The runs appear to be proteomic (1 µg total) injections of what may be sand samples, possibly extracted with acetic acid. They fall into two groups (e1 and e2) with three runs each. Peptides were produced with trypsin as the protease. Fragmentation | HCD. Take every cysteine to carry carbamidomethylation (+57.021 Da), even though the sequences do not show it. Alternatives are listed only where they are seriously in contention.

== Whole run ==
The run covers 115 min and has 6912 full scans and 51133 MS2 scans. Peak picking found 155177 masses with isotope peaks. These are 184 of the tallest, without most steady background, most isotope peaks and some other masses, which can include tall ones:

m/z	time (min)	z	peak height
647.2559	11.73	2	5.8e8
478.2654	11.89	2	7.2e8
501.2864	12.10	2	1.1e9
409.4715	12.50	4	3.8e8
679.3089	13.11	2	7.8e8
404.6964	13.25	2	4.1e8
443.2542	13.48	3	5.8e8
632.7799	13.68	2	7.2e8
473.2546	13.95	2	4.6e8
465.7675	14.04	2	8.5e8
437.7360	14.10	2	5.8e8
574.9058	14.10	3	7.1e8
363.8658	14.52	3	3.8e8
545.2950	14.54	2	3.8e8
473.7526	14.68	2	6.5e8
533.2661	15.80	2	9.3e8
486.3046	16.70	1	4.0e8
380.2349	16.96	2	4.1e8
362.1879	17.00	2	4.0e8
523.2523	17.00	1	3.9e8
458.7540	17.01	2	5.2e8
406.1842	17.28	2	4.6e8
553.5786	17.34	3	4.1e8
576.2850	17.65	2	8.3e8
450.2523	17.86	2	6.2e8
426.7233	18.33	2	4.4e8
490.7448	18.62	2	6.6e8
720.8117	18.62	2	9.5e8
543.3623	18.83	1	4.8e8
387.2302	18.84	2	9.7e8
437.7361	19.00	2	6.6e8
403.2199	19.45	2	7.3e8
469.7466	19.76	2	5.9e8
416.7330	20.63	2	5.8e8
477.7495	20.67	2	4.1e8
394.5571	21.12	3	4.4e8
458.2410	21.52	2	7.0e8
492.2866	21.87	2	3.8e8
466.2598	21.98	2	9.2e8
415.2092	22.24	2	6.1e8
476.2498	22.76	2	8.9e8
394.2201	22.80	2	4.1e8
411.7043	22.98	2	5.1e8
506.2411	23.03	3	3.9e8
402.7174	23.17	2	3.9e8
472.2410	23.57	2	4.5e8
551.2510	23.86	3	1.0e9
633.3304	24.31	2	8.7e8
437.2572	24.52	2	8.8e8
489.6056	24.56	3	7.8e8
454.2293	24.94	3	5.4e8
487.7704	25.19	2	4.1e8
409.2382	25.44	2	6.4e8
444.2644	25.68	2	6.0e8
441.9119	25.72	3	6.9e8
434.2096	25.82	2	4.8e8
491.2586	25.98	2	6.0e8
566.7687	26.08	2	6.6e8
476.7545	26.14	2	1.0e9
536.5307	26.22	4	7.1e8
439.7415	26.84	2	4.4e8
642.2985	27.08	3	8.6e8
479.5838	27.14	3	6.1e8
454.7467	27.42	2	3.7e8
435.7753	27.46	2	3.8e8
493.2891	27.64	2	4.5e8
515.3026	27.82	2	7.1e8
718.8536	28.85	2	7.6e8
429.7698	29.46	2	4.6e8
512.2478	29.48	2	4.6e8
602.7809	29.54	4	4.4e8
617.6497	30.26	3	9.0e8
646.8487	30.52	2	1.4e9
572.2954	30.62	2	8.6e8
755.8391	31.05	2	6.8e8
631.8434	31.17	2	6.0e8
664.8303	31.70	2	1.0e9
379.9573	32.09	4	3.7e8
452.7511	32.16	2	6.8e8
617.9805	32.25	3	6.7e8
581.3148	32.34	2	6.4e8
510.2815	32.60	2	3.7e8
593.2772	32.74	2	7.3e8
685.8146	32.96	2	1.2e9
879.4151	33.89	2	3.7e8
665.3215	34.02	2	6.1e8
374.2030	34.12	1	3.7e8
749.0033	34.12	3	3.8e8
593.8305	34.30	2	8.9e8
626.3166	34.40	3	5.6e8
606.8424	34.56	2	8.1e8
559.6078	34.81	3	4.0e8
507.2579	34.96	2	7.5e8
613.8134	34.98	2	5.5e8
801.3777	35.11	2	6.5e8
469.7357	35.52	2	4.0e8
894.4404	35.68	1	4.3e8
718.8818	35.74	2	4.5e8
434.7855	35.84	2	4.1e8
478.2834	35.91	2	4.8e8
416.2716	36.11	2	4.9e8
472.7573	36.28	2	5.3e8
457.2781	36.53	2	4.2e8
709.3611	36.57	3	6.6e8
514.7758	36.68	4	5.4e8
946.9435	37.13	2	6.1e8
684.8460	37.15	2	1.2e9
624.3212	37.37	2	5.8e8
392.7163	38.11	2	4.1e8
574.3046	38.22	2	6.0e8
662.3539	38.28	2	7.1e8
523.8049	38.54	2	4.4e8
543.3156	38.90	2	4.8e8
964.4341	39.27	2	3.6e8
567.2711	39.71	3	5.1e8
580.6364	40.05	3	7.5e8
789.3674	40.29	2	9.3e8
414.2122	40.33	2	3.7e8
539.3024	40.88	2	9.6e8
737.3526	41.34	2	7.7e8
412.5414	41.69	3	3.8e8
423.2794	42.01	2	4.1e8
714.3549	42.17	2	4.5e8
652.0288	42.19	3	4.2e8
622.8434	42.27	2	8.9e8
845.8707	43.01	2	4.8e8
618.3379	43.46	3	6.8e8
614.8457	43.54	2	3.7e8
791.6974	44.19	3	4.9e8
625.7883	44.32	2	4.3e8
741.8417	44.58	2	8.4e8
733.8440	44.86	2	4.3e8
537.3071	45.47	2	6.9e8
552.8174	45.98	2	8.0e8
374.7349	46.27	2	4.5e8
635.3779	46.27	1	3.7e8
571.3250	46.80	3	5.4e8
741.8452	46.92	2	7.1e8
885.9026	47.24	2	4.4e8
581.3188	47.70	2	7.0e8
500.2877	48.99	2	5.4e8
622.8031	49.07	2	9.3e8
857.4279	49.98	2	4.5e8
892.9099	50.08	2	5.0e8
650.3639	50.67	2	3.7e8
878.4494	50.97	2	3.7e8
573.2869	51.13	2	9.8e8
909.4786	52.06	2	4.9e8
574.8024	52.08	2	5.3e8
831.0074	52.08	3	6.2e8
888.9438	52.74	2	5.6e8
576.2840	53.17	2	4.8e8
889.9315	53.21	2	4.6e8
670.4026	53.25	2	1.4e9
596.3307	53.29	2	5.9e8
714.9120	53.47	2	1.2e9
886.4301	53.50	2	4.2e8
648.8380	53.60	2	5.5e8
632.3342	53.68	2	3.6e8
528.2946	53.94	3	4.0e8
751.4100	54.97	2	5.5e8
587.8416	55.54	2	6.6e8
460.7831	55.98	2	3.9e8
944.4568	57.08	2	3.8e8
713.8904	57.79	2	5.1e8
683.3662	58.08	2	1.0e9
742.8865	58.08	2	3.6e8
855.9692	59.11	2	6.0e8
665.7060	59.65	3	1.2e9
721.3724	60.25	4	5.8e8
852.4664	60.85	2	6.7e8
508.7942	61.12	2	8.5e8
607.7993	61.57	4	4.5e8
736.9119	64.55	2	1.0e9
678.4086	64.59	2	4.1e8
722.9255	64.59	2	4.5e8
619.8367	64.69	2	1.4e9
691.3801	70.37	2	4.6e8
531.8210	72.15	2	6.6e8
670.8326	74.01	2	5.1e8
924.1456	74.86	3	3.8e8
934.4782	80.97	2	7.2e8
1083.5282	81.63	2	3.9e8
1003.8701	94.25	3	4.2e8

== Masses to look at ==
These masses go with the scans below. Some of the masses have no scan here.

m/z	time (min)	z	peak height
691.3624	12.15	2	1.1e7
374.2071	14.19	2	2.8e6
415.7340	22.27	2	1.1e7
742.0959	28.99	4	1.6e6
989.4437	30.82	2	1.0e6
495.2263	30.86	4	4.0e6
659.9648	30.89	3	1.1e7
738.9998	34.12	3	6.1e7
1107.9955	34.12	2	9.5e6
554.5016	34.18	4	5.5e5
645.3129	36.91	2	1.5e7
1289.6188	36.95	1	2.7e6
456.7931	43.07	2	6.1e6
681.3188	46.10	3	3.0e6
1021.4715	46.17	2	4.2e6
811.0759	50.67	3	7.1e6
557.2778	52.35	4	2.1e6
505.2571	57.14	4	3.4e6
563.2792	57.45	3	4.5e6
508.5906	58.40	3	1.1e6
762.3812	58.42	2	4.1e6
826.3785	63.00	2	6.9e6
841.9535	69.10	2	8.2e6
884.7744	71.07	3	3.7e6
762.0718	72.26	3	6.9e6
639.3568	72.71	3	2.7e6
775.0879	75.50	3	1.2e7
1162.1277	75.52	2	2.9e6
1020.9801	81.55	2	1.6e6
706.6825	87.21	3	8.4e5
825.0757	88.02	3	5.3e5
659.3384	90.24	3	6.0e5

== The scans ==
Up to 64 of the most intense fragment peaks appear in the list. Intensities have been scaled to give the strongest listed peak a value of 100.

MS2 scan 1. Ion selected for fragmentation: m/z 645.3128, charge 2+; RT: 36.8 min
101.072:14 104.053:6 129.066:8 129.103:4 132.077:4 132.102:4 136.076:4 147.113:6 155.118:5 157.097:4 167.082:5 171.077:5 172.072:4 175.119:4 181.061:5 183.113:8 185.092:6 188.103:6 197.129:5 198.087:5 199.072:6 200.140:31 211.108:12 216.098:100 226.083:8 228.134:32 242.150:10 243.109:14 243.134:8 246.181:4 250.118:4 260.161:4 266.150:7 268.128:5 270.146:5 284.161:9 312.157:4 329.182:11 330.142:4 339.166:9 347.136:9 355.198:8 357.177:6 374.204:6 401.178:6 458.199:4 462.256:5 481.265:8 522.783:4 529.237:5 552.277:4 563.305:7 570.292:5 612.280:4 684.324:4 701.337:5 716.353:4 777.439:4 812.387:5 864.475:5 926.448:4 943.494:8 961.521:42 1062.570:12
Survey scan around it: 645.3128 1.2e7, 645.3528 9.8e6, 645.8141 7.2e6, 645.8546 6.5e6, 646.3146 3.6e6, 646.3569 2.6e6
Plausible peptides: {"TNMPSVASQNQL": "99%"}
Assigned peaks:
immonium Q	101.072
immonium M	104.053
y1	132.102
a2	188.103
b2-H2O	198.087
b2-NH3	199.072
b2	216.098
y2-H2O	242.150
y2-NH3	243.134
y2	260.161
int. PSV-H2O	266.150
int. PSV	284.161
int. SQN	330.142
b3	347.136
int. PSVA	355.198
y3-NH3	357.177
y3	374.204
int. ASQN	401.178
int. SQNQ	458.199
int. PSVASQ	570.292
b6-H2O	612.280
b7	701.337
y9-NH3	926.448
y9	943.494

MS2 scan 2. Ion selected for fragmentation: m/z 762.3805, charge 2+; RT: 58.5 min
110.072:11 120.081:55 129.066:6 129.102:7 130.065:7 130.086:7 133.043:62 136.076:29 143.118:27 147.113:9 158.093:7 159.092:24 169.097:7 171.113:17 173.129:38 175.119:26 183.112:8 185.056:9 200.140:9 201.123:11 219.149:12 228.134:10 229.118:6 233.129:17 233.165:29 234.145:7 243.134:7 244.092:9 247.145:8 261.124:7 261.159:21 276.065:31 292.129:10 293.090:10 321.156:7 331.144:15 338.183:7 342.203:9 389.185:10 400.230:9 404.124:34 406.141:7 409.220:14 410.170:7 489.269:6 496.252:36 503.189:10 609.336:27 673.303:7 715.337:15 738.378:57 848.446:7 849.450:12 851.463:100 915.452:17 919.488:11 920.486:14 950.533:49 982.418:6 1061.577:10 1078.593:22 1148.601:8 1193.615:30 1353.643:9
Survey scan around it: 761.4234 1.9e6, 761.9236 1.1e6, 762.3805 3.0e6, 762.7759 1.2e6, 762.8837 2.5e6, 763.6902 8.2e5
Plausible peptides: {"GLCDQVIELSAYR": "99%"}
Assigned peaks:
immonium C(cam)	133.043
immonium Y	136.076
a2	143.118
y1-NH3	158.093
b2	171.113
int. LS-CO	173.129
y1	175.119
int. LS-H2O	183.112
int. QV-CO	200.140
int. LS	201.123
int. QV	228.134
int. IE	243.134
int. DQ	244.092
int. CD	276.065
y2-NH3	321.156
b3	331.144
y2	338.183
int. VIE	342.203
int. CDQ	404.124
y3	409.220
y4	496.252
int. CDQV	503.189
y5	609.336
b6	673.303
y6	738.378
y7	851.463
y8	950.533
y9	1078.593
y10	1193.615
y11	1353.643

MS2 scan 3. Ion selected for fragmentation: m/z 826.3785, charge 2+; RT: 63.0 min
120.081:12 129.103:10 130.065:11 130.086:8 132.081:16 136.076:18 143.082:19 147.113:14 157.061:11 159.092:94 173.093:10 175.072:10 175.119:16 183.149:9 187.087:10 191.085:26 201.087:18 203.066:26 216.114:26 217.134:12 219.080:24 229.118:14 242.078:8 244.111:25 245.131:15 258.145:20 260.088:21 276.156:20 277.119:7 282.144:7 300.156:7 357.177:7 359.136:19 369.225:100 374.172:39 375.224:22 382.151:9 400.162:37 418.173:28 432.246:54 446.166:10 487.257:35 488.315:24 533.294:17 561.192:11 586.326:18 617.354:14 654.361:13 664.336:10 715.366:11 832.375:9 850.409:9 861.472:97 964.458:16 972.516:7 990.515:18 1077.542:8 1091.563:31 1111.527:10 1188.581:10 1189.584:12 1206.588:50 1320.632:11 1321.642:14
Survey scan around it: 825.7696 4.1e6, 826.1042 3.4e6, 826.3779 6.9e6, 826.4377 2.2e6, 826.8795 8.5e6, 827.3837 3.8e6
Plausible peptides: {"SDGWDTEPFELVEK": "99%"}
Assigned peaks:
immonium F	120.081
y1-H2O	129.103
y1-NH3	130.086
y1	147.113
immonium W	159.092
a2	175.072
b2	203.066
int. GW-CO	216.114
int. PF-CO	217.134
int. VE	229.118
b3-H2O	242.078
int. GW	244.111
int. PF	245.131
y2-H2O	258.145
b3	260.088
y2	276.156
int. FE	277.119
int. DGW	359.136
int. EPF	374.172
y3	375.224
a4	418.173
b4	446.166
int. PFEL	487.257
b5	561.192
int. PFELV	586.326
y5	617.354
int. PFELVE	715.366
y7	861.472
y8	990.515
y9	1091.563
y10-H2O	1188.581
y10-H2O isotope	1189.584
y10	1206.588

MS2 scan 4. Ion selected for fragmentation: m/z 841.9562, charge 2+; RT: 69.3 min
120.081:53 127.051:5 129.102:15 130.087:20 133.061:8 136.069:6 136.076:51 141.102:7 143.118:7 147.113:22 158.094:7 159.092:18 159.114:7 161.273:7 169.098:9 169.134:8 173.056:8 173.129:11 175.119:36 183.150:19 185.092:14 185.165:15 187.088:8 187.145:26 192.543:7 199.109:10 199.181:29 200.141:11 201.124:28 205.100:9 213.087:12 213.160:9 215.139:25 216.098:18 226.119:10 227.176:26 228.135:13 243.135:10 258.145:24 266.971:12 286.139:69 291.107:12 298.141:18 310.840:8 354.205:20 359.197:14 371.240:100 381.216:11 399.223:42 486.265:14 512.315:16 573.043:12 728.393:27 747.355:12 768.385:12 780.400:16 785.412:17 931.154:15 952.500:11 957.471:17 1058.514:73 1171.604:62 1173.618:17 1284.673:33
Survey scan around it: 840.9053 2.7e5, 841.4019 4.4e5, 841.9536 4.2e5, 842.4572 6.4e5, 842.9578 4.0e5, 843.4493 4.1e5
Plausible peptides: {"GDLLLLTNDLEDPVR": "99%"}
Assigned peaks:
y1-NH3	158.094
b2	173.056
y1	175.119
int. DP-CO	185.092
int. LT-CO	187.145
int. LL-CO	199.181
int. DP	213.087
int. LT	215.139
int. TN	216.098
int. LL	227.176
int. LE	243.135
a3	258.145
b3	286.139
y3	371.240
b4-H2O	381.216
b4	399.223
y4	486.265
b5	512.315
y6	728.393
y8	957.471
y9	1058.514
y10	1171.604
y11	1284.673

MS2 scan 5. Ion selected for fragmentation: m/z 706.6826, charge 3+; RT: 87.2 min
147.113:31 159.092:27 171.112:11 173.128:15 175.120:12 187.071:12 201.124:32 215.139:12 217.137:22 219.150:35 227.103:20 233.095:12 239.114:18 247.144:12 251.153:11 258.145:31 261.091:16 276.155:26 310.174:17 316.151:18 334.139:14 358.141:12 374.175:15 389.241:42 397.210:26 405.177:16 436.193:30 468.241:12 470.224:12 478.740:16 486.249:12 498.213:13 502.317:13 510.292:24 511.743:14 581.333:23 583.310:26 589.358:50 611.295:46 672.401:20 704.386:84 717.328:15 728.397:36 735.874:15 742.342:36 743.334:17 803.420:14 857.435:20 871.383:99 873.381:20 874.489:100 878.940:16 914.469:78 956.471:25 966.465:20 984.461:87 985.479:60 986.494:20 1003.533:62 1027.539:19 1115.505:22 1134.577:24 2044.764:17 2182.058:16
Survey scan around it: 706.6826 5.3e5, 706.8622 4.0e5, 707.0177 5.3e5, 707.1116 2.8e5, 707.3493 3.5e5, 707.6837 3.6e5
Plausible peptides: {"MQTHLMELMEGLDSLIEK": "99%"}
Assigned peaks:
y1	147.113
int. GL	171.112
int. SL-CO	173.128
int. EG	187.071
int. SL	201.124
int. ME-CO	233.095
int. TH	239.114
int. HL	251.153
y2-H2O	258.145
int. ME	261.091
y2	276.155
int. LDS	316.151
int. LME	374.175
y3	389.241
b7(2+)	436.193
b4	498.213
y4	502.317
y5	589.358
b5	611.295
y6	704.386
b6	742.342
b7	871.383
y8	874.489
a8	956.471
b8-H2O	966.465
b8	984.461
y17-NH3(2+)	985.479
y9-NH3	986.494
y9	1003.533
b9	1115.505
y10	1134.577

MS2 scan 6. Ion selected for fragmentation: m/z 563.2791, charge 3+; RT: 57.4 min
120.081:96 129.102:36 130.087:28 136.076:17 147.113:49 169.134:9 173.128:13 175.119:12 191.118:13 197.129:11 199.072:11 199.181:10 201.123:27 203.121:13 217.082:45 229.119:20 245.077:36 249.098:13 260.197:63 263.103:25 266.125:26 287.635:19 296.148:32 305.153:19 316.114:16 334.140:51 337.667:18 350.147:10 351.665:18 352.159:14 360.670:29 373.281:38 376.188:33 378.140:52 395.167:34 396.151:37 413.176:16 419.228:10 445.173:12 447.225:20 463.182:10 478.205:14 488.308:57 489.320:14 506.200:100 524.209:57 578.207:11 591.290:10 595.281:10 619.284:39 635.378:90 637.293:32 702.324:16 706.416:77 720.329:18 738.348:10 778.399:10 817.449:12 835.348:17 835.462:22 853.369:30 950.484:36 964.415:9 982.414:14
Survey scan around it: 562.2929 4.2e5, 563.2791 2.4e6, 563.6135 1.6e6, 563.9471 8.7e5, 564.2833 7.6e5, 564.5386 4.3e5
Plausible peptides: {"EEHQLTDEAFDILK": "99%"}
Assigned peaks:
immonium F	120.081
y1-H2O	129.102
y1-NH3	130.087
y1	147.113
int. TD-H2O	199.072
int. DI-CO	201.123
int. TD	217.082
int. DI	229.119
int. DE	245.077
y2	260.197
int. FD	263.103
int. HQ	266.125
int. DEA	316.114
int. AFD	334.140
b6-H2O(2+)	360.670
y3	373.281
int. FDI	376.188
b3-H2O	378.140
int. EHQ	395.167
b3	396.151
int. AFDI	447.225
int. DEAF	463.182
y4	488.308
b4-H2O	506.200
b4	524.209
b5-H2O	619.284
y5	635.378
b5	637.293
y6	706.416
b6-H2O	720.329
b6	738.348
y7-H2O	817.449
y7	835.462
b7	853.369
y8	950.484
b8	982.414

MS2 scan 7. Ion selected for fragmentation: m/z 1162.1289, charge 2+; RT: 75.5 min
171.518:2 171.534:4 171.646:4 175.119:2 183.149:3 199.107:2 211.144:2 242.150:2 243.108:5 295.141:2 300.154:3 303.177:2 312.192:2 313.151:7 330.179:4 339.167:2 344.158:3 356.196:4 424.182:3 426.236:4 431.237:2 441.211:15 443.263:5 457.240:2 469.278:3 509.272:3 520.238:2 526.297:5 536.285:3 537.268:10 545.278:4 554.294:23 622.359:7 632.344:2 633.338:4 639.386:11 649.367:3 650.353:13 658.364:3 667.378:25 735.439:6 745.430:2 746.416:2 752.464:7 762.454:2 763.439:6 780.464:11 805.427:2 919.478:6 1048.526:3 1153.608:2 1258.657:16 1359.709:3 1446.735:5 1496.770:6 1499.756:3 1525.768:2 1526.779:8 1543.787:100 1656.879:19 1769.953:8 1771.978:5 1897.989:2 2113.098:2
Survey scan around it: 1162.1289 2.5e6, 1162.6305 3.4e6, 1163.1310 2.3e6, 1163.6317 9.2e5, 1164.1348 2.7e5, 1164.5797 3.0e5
Plausible peptides: {"LPTNQLLPSTPIENFLNQQR": "99%"}
Assigned peaks:
y1	175.119
a2	183.149
int. PT	199.107
b2	211.144
int. QL	242.150
int. NQ	243.108
int. PTN-H2O	295.141
y2	303.177
b3	312.192
int. PTN	313.151
int. TNQ	344.158
int. NQL	356.196
b4	426.236
y3	431.237
int. PTNQ	441.211
int. TNQL	457.240
int. NQLL	469.278
a5	526.297
b5-H2O	536.285
b5-NH3	537.268
y4	545.278
b5	554.294
a6	639.386
b6-H2O	649.367
b6-NH3	650.353
y5	658.364
b6	667.378
a7	752.464
b7-H2O	762.454
b7-NH3	763.439
b7	780.464
y6	805.427
y7	919.478
y8	1048.526
precursor-NH3(2+)	1153.608
y10	1258.657
y11	1359.709
y12	1446.735
y13-H2O	1525.768
y13-NH3	1526.779
y13	1543.787
y14	1656.879
y15	1769.953
y18	2113.098

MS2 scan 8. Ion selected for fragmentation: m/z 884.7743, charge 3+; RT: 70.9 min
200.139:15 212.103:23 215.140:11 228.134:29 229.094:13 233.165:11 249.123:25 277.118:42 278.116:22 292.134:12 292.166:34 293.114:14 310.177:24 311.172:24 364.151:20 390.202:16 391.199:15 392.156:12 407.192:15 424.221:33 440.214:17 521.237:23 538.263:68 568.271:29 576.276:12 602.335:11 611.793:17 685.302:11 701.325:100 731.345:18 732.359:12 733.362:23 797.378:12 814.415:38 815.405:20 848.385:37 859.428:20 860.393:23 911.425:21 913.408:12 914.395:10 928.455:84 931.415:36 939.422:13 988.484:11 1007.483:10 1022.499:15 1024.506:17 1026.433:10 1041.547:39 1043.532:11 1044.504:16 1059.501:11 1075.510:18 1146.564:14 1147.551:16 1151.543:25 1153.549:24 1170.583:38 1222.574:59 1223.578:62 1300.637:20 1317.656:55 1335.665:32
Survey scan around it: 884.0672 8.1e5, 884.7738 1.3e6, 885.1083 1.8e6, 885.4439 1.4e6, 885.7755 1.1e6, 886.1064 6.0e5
Plausible peptides: {"YKPNVEQYEAIFELNLYNNYK": "99%"}
Assigned peaks:
int. LN-CO	200.139
int. PN	212.103
int. LN	228.134
int. NN	229.094
int. FE-CO	249.123
int. FE	277.118
int. YN	278.116
b2	292.166
int. YE	293.114
y2	310.177
int. PNV	311.172
int. YEA	364.151
int. IFE	390.202
int. NLY	391.199
int. YNN	392.156
y3-NH3	407.192
y3	424.221
int. PNVE	440.214
y4-NH3	521.237
y4	538.263
int. PNVEQ	568.271
b9(2+)	576.276
b5	602.335
b10(2+)	611.793
y5	701.325
b12-NH3(2+)	733.362
y6-NH3	797.378
y6	814.415
b7	859.428
y7-NH3	911.425
y7	928.455
b8	1022.499
y8-NH3	1024.506
y8	1041.547
b9	1151.543
y9-NH3	1153.549
y9	1170.583
b10	1222.574
b10 isotope	1223.578
y10-NH3	1300.637
y10	1317.656
b11	1335.665

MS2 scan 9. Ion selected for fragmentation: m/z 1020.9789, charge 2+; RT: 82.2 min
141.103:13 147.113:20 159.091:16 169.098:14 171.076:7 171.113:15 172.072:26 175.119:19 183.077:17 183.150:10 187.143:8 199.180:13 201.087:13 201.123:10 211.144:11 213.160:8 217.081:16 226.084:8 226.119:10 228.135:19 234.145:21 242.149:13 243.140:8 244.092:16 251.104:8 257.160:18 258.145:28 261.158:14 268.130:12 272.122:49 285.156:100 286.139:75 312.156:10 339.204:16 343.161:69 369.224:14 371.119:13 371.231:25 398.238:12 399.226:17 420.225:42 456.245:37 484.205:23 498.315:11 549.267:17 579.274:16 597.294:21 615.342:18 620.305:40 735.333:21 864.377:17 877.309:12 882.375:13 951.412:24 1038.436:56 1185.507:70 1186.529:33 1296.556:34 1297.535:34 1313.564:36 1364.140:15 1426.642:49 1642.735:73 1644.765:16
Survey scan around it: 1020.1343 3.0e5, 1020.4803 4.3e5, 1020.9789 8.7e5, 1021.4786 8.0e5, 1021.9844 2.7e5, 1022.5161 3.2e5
Plausible peptides: no reliable match

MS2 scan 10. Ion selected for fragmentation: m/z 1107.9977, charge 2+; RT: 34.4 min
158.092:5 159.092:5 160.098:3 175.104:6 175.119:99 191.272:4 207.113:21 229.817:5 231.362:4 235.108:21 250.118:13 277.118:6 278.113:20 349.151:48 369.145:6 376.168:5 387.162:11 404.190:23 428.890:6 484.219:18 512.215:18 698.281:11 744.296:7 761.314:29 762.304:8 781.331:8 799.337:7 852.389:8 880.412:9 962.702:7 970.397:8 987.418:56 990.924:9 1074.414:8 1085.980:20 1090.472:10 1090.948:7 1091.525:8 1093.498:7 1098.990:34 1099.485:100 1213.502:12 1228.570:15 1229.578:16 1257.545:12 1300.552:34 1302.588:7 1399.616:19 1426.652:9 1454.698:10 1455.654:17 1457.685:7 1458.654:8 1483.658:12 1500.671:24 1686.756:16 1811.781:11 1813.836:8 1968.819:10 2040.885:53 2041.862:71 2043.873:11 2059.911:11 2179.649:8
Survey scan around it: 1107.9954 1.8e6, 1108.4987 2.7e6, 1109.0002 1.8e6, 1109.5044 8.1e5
Plausible peptides: {"AYNYWTVSSRPENNENDR": "99%"}
Assigned peaks:
y1-NH3	158.092
immonium W	159.092
y1	175.119
a2	207.113
b2	235.108
int. YN-CO	250.118
int. YN	278.113
b3	349.151
y3-NH3	387.162
y3	404.190
a4	484.219
b4	512.215
b5	698.281
y6-NH3	744.296
y6	761.314
b6-H2O	781.331
b6	799.337
y14(2+)	852.389
b7-H2O	880.412
y8-NH3	970.397
y8	987.418
y16(2+)	990.924
precursor-H2O(2+)	1098.990
precursor-NH3(2+)	1099.485
y10-NH3	1213.502
b10	1228.570
b10 isotope	1229.578
y11-NH3	1300.552
y12-NH3	1399.616
b12	1454.698
y13-NH3	1500.671
y14-NH3	1686.756
b15	1811.781
b17	2040.885

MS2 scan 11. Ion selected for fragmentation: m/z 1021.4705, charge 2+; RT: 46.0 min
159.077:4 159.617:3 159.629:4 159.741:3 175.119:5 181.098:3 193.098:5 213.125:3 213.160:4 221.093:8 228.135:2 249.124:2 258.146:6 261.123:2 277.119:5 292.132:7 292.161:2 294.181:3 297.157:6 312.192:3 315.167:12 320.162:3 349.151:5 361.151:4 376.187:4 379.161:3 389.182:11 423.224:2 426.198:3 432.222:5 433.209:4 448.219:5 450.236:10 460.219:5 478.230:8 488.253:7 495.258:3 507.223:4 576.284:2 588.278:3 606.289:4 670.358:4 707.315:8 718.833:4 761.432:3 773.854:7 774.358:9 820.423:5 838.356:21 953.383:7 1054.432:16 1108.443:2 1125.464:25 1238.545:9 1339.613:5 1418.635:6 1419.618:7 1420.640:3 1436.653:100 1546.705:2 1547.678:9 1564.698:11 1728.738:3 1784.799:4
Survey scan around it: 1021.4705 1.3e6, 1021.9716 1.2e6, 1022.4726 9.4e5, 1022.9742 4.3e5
Plausible peptides: {"SAVGYQPTLATDMGSMQER": "99%"}
Assigned peaks:
b2	159.077
y1	175.119
int. GY-CO	193.098
int. GY	221.093
int. AVG	228.135
b3	258.146
int. YQ	292.132
int. PTL-H2O	294.181
b4-H2O	297.157
int. PTL	312.192
b4	315.167
int. VGY	320.162
int. GYQ	349.151
int. YQP	389.182
y3	432.222
int. VGYQ	448.219
a5	450.236
b5-H2O	460.219
b5	478.230
b6-H2O	588.278
b6	606.289
y6	707.315
y13(2+)	718.833
y14-H2O(2+)	773.854
y14-H2O(2+) isotope	774.358
y7	838.356
y8	953.383
y9	1054.432
y10-NH3	1108.443
y10	1125.464
y11	1238.545
y13-H2O	1418.635
y13-NH3	1419.618
y13	1436.653
y14-H2O	1546.705
y14-NH3	1547.678
y14	1564.698
y16	1784.799

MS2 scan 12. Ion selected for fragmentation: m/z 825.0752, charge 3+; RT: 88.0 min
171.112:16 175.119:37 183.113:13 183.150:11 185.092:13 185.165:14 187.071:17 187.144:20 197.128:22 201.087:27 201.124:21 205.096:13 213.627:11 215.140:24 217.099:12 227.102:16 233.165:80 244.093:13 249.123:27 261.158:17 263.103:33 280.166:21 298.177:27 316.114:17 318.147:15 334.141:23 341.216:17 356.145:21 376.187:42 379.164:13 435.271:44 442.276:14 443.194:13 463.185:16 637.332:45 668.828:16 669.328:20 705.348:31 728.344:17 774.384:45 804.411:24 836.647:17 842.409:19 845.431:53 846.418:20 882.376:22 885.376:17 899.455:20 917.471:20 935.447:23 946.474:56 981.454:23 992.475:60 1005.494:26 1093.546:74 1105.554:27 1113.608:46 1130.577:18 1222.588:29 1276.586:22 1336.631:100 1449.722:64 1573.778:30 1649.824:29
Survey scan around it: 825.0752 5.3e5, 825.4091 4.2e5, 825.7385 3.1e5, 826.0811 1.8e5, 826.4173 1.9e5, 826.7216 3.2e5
Plausible peptides: {"IFDAETFSLINEFTAHSDFIR": "99%"}
Assigned peaks:
y1	175.119
int. SL-H2O	183.113
int. DA	187.071
int. AE	201.087
int. SL	201.124
a2	233.165
int. NE	244.093
int. TF	249.123
b2	261.158
int. FD	263.103
int. DAE	316.114
int. FDA	334.141
b3	376.187
y3	435.271
int. FDAE	463.185
y5	637.332
y11(2+)	668.828
y11(2+) isotope	669.328
y6	774.384
y7	845.431
y8	946.474
y17-NH3(2+)	1005.494
y9	1093.546
y10	1222.588
y11	1336.631
y12	1449.722
y14	1649.824

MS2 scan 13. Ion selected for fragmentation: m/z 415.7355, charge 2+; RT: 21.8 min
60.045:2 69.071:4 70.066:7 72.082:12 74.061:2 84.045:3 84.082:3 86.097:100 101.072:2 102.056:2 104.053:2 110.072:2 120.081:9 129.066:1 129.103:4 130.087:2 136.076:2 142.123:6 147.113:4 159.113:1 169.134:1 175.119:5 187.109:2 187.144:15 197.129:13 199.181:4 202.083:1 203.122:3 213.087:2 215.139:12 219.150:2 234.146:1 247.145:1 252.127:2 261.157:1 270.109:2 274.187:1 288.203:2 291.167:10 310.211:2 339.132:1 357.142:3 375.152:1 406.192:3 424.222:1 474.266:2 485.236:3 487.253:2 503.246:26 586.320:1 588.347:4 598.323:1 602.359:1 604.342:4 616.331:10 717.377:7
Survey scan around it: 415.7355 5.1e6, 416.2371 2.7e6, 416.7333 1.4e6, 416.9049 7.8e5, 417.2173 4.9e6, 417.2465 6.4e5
Plausible peptides: {"ITLPDGSK": "99%"}
Assigned peaks:
immonium S	60.045
immonium P	70.066
immonium T	74.061
immonium K-NH3	84.082
immonium L/I	86.097
y1-H2O	129.103
y1-NH3	130.087
y1	147.113
a2	187.144
b2-H2O	197.129
int. PD	213.087
b2	215.139
y2	234.146
y5(2+)	252.127
int. PDG	270.109
y3	291.167
b3-H2O	310.211
int. PDGS	357.142
y4	406.192
y5-H2O	485.236
y5	503.246
y6-H2O	598.323
y6	616.331
y7	717.377

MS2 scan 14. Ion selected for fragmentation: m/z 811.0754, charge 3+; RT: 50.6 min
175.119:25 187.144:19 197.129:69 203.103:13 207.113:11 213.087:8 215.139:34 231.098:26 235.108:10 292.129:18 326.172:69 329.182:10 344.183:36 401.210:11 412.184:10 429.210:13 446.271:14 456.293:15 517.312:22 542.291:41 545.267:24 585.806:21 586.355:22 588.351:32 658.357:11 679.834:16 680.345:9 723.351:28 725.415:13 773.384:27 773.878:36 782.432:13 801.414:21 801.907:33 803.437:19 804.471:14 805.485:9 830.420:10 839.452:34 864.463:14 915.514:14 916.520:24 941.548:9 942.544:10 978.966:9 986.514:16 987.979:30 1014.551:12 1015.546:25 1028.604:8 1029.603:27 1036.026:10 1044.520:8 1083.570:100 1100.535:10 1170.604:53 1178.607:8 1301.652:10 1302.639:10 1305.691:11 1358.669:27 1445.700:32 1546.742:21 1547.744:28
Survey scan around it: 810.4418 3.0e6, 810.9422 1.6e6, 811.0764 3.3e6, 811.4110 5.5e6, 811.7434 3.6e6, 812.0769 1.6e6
Plausible peptides: {"ITEIGGSNLTSGMSPFGGHAASAIR": "99%"}
Assigned peaks:
y1	175.119
a2	187.144
b2-H2O	197.129
int. TE-CO	203.103
int. TE-H2O	213.087
b2	215.139
int. TE	231.098
b3-H2O	326.172
int. NLT	329.182
b3	344.183
y4	446.271
y5	517.312
y11(2+)	542.291
y12(2+)	585.806
y6	588.351
y14(2+)	679.834
y15(2+)	723.351
y7	725.415
y24(3+)	773.384
y16(2+)	773.878
y8	782.432
y17(2+)	830.420
y9	839.452
y21-H2O(2+)	978.966
b10	986.514
y21(2+)	987.979
y22(2+)	1044.520
y11	1083.570
y23-NH3(2+)	1100.535
y12	1170.604
y13	1301.652
y14	1358.669
b15	1445.700
y16	1546.742
y16 isotope	1547.744

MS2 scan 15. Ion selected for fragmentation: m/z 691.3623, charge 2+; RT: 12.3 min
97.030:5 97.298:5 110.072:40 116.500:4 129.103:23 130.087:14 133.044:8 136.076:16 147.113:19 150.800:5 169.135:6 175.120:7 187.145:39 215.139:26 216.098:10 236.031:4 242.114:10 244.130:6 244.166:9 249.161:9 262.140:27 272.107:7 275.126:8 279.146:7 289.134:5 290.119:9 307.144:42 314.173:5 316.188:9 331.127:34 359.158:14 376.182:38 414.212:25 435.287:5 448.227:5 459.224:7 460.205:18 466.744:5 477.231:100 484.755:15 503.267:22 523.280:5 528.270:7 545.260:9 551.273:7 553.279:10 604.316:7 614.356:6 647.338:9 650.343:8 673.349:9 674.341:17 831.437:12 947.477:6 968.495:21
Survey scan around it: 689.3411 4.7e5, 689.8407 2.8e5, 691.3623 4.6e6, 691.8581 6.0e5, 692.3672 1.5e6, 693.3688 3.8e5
Plausible peptides: {"YIHHVQTPVCK": "90%"}
Assigned peaks:
immonium H	110.072
y1-H2O	129.103
y1-NH3	130.087
immonium C(cam)	133.044
immonium Y	136.076
y1	147.113
a2	249.161
y2-H2O	289.134
y2-NH3	290.119
y2	307.144
b3	414.212
y8(2+)	484.755
y4	503.267
a4	523.280
b4	551.273
y9(2+)	553.279
y5	604.316
b5	650.343
y7	831.437
y8	968.495

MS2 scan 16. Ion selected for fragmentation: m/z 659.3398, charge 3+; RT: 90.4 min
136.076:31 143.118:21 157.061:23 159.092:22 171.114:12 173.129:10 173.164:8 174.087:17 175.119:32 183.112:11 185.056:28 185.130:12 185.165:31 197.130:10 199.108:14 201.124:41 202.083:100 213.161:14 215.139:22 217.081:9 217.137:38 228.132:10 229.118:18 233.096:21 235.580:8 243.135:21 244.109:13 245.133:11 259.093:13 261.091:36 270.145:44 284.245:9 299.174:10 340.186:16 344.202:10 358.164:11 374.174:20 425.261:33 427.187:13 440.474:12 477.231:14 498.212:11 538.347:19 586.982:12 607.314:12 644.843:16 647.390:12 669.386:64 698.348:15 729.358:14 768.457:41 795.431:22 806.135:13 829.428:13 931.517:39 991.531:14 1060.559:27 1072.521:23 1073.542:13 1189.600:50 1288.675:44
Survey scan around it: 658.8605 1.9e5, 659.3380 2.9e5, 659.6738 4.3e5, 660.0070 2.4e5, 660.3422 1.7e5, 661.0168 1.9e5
Plausible peptides: {"SNIEMIVEEYVMLLHR": "99%"}
Assigned peaks:
immonium Y	136.076
a2	174.087
y1	175.119
b2-NH3	185.056
int. IV-CO	185.165
int. VE-CO	201.124
b2	202.083
int. IV	213.161
int. IE-CO	215.139
int. MI-CO	217.137
int. VE	229.118
int. EM-CO	233.096
int. IE	243.135
int. MI	245.133
int. EE	259.093
int. EM	261.091
int. MIV	344.202
int. VEE	358.164
int. IEM	374.174
y3	425.261
b4-NH3	427.187
y4	538.347
y10(2+)	644.843
y5	669.386
y6	768.457
y7	931.517
y8	1060.559
y9	1189.600
y10	1288.675

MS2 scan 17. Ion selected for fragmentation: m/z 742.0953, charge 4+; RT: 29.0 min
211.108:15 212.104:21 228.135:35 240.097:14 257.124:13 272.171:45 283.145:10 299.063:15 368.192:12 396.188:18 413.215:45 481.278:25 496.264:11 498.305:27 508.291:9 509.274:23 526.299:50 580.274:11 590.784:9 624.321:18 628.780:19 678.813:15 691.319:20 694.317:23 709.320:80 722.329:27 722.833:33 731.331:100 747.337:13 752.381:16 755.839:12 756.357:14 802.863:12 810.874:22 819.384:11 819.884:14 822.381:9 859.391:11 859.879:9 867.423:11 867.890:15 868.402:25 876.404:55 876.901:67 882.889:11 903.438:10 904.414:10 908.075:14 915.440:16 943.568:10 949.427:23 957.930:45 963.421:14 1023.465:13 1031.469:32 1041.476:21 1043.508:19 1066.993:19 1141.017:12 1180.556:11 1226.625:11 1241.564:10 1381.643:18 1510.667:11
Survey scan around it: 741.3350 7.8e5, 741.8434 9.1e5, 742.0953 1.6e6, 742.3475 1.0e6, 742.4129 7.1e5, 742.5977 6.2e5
Plausible peptides: {"VQQQSGGFAFYNQQSNHQYQQSHPR isolated at M+1": "95%"}
Assigned peaks:
b2-NH3	211.108
b2	228.135
y2	272.171
y4	496.264
y9(2+)	590.784
y5	624.321
y11(2+)	691.319
y6	752.381
y13-NH3(2+)	810.874
y13(2+)	819.384
y13(2+) isotope	819.884
y14-NH3(2+)	867.890
y14(2+)	876.404
y14(2+) isotope	876.901
b9	903.438
y7	915.440
y15-NH3(2+)	949.427
y15(2+)	957.930
y16(2+)	1031.469
y8	1043.508
y17(2+)	1066.993
y9	1180.556
y11	1381.643

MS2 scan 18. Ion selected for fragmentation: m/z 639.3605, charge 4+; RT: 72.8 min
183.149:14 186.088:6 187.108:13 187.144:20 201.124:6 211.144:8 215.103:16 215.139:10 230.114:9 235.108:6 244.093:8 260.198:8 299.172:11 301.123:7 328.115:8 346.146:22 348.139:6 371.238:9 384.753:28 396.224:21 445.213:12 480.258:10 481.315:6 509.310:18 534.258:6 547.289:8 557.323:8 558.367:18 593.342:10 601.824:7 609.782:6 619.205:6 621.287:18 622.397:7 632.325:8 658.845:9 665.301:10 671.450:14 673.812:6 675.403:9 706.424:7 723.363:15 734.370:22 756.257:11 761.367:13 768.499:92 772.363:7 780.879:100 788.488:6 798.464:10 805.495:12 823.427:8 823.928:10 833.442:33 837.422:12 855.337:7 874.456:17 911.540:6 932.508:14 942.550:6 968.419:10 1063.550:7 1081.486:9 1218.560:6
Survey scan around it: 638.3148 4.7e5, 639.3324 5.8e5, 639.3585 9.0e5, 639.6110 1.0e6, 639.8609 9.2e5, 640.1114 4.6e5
Plausible peptides: {"TIQHILVHMENEDILPLGQILK": "99%"}
Assigned peaks:
int. LP-CO	183.149
int. GQ	186.088
y3(2+)	187.144
int. LP	211.144
b2	215.139
int. EN	244.093
y2	260.198
int. LGQ	299.172
y7(2+)	384.753
int. PLGQ	396.224
b4	480.258
int. PLGQI	509.310
y5	558.367
b5	593.342
b10(2+)	601.824
int. PLGQIL	622.397
b11(2+)	658.845
y6	671.450
b6	706.424
b12(2+)	723.363
y7	768.499
b13-NH3(2+)	772.363
b13(2+)	780.879
b7	805.495
b14(2+)	837.422
b8	942.550

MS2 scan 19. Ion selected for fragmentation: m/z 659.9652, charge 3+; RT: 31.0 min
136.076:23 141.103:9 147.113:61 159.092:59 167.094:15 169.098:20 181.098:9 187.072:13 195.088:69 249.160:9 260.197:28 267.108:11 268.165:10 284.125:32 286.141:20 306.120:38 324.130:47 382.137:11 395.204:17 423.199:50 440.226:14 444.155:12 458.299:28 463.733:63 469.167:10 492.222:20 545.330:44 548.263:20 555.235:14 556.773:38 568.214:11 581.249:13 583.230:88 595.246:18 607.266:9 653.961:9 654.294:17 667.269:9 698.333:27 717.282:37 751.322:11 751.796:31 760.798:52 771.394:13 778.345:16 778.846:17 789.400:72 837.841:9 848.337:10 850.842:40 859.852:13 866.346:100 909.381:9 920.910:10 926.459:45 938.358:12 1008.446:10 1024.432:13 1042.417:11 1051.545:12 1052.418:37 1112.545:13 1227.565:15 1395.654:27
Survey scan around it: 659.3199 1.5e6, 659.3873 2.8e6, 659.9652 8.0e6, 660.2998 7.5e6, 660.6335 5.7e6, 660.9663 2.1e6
Plausible peptides: {"HGEVCPADWHEDSPTIK": "99%"}
Assigned peaks:
int. PA-CO	141.103
y1	147.113
immonium W	159.092
a2	167.094
int. PA	169.098
int. GE	187.072
b2	195.088
y2	260.197
int. HE	267.108
int. PAD	284.125
int. GEV	286.141
b3-H2O	306.120
b3	324.130
int. HED	382.137
y7(2+)	395.204
b4	423.199
int. CPAD	444.155
y4	458.299
y8(2+)	463.733
int. HEDS	469.167
y5	545.330
y9-NH3(2+)	548.263
a5	555.235
y9(2+)	556.773
int. DWHE	568.214
b5	583.230
b10(2+)	595.246
int. PADWH	607.266
precursor-H2O(3+)	653.961
precursor-NH3(3+)	654.294
y12(2+)	698.333
b12(2+)	717.282
b7	751.322
b13-H2O(2+)	751.796
b13(2+)	760.798
y7-H2O	771.394
y13(2+)	778.345
y13(2+) isotope	778.846
y7	789.400
b8-H2O	848.337
b15-H2O(2+)	850.842
b15(2+)	859.852
b8	866.346
y16(2+)	920.910
y8	926.459
a9	1024.432
b9	1052.418
y9	1112.545
y10	1227.565
y12	1395.654

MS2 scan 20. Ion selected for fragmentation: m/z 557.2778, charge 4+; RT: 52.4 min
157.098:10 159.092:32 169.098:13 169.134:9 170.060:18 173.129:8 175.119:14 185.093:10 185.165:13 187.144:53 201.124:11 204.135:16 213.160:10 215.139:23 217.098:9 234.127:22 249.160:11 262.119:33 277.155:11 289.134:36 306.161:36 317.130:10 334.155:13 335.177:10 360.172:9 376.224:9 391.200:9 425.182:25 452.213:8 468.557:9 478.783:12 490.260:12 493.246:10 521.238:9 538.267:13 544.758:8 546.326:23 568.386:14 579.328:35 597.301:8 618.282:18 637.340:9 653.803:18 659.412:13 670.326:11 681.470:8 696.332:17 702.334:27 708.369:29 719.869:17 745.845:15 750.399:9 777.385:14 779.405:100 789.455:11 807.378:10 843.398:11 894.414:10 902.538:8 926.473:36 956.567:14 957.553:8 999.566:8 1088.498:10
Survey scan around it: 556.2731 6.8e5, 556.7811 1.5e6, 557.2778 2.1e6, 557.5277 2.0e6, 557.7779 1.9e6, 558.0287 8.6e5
Plausible peptides: {"FNYLVVSPAFGHSHSTFMGK": "99%"}
Assigned peaks:
y2	204.135
a2	234.127
b2	262.119
y3	335.177
int. YLV	376.224
int. NYL	391.200
b3	425.182
y13(3+)	468.557
b4-NH3	521.238
b4	538.267
y10(2+)	544.758
y11(2+)	618.282
b5	637.340
y12(2+)	653.803
y6	670.326
y13(2+)	702.334
y14(2+)	745.845
y7	807.378
y8	894.414
y10	1088.498

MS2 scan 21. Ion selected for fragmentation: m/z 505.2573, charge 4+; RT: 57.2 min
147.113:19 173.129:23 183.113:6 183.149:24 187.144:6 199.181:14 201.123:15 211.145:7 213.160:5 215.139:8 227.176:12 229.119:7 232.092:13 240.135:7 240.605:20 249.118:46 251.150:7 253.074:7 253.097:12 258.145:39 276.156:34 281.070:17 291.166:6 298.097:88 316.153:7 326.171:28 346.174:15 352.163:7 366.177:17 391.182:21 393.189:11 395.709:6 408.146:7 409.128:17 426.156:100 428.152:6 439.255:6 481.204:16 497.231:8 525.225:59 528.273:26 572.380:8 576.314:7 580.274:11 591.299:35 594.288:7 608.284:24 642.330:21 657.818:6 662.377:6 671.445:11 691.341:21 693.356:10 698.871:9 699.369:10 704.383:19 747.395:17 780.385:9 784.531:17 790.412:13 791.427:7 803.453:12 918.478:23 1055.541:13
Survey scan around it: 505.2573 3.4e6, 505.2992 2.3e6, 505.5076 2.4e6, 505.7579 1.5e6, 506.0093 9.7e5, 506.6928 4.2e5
Plausible peptides: {"CHQVPIDLHDVLSLDEK": "99%"}
Assigned peaks:
y1	147.113
int. LS-CO	173.129
int. LS-H2O	183.113
int. PI-CO	183.149
int. LS	201.123
int. PI	211.145
int. VL	213.160
int. ID	229.119
int. LH	251.150
y2-H2O	258.145
y2	276.156
b2	298.097
int. SLD	316.153
int. PID	326.171
int. HDV	352.163
int. DLH	366.177
y3	391.182
b3-H2O	408.146
b3-NH3	409.128
b3	426.156
int. PIDL	439.255
int. DLHD	481.204
a4	497.231
b4	525.225
y9(2+)	528.273
int. PIDLH	576.314
y5	591.299
b10(2+)	608.284
y11(2+)	642.330
b11(2+)	657.818
int. PIDLHD	691.341
y12(2+)	698.871
y12(2+) isotope	699.369
y6	704.383
y13(2+)	747.395
y7	803.453
y8	918.478
y9	1055.541

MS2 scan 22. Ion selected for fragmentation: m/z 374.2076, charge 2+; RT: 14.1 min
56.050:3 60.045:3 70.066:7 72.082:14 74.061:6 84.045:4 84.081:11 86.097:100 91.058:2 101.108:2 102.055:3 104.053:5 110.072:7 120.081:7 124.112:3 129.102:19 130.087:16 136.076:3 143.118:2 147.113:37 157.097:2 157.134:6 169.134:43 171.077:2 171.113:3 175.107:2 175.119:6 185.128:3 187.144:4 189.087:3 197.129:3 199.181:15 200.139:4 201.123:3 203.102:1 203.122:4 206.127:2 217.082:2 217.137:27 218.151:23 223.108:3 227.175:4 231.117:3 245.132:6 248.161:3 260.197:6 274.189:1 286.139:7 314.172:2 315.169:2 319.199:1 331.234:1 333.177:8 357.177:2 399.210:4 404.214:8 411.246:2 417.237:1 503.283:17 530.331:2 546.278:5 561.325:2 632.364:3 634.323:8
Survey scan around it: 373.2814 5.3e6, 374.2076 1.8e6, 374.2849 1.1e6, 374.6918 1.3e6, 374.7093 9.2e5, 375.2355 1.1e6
Plausible peptides: {"LMVADAK": "98%"}
Assigned peaks:
immonium V	72.082
immonium K-NH3	84.081
immonium L/I	86.097
immonium K	101.108
immonium M	104.053
y1-H2O	129.102
y1-NH3	130.087
int. VA-CO	143.118
y1	147.113
int. VA	171.113
y2-H2O	200.139
y2-NH3	201.123
int. MV-CO	203.122
a2	217.137
y2	218.151
int. MV	231.117
b2	245.132
int. VAD	286.139
y3-H2O	315.169
y3	333.177
int. VADA	357.177
y4	404.214
y5	503.283
y6	634.323

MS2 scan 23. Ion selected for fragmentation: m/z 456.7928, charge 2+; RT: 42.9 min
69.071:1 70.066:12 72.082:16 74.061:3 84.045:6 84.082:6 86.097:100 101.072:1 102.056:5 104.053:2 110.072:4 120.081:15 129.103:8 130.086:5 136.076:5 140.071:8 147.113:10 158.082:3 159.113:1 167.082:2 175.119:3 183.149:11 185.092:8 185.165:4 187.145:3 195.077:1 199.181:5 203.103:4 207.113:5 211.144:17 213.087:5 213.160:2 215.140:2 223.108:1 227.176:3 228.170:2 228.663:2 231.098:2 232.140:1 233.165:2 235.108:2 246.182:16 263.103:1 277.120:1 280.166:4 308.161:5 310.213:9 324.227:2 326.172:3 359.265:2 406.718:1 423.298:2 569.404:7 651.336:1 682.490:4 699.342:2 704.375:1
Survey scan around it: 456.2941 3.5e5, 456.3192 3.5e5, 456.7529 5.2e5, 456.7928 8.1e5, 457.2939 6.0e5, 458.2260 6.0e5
Plausible peptides: {"ETLLPIVK": "99%"}
Assigned peaks:
immonium P	70.066
immonium V	72.082
immonium T	74.061
immonium E-H2O	84.045
immonium K-NH3	84.082
immonium L/I	86.097
a1	102.056
y1-H2O	129.103
y1-NH3	130.086
y1	147.113
int. LP-CO	183.149
int. IV-CO	185.165
int. TL-CO	187.145
int. LL-CO	199.181
a2	203.103
int. LP	211.144
b2-H2O	213.087
int. IV	213.160
int. TL	215.140
int. LL	227.176
y2-H2O	228.170
y4(2+)	228.663
b2	231.098
y2	246.182
int. PIV	310.213
int. LLP	324.227
b3-H2O	326.172
y3	359.265
int. LPIV	423.298
y5	569.404
y6	682.490

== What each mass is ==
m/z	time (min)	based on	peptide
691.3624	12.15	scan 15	YIHHVQTPVCK
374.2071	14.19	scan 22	LMVADAK
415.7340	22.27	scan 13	ITLPDGSK
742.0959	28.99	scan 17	VQQQSGGFAFYNQQSNHQYQQSHPR isolated at M+1
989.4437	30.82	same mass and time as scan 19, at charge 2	HGEVCPADWHEDSPTIK
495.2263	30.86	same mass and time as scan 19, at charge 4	HGEVCPADWHEDSPTIK
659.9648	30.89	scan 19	HGEVCPADWHEDSPTIK
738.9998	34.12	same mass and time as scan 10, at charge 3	AYNYWTVSSRPENNENDR
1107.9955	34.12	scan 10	AYNYWTVSSRPENNENDR
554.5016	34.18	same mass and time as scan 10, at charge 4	AYNYWTVSSRPENNENDR
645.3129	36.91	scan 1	TNMPSVASQNQL
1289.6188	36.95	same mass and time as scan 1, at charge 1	TNMPSVASQNQL
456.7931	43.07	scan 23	ETLLPIVK
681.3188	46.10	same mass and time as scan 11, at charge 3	SAVGYQPTLATDMGSMQER
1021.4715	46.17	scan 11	SAVGYQPTLATDMGSMQER
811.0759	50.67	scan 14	ITEIGGSNLTSGMSPFGGHAASAIR
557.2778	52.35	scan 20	FNYLVVSPAFGHSHSTFMGK
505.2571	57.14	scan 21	CHQVPIDLHDVLSLDEK
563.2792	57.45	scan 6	EEHQLTDEAFDILK
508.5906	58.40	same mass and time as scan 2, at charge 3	GLCDQVIELSAYR
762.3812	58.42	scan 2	GLCDQVIELSAYR
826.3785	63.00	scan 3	SDGWDTEPFELVEK
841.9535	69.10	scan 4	GDLLLLTNDLEDPVR
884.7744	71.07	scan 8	YKPNVEQYEAIFELNLYNNYK
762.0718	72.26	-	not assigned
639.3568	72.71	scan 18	TIQHILVHMENEDILPLGQILK
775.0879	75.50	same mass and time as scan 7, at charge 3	LPTNQLLPSTPIENFLNQQR
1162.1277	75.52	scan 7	LPTNQLLPSTPIENFLNQQR
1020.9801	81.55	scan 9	not assigned
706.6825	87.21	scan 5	MQTHLMELMEGLDSLIEK
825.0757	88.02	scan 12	IFDAETFSLINEFTAHSDFIR
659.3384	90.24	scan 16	SNIEMIVEEYVMLLHR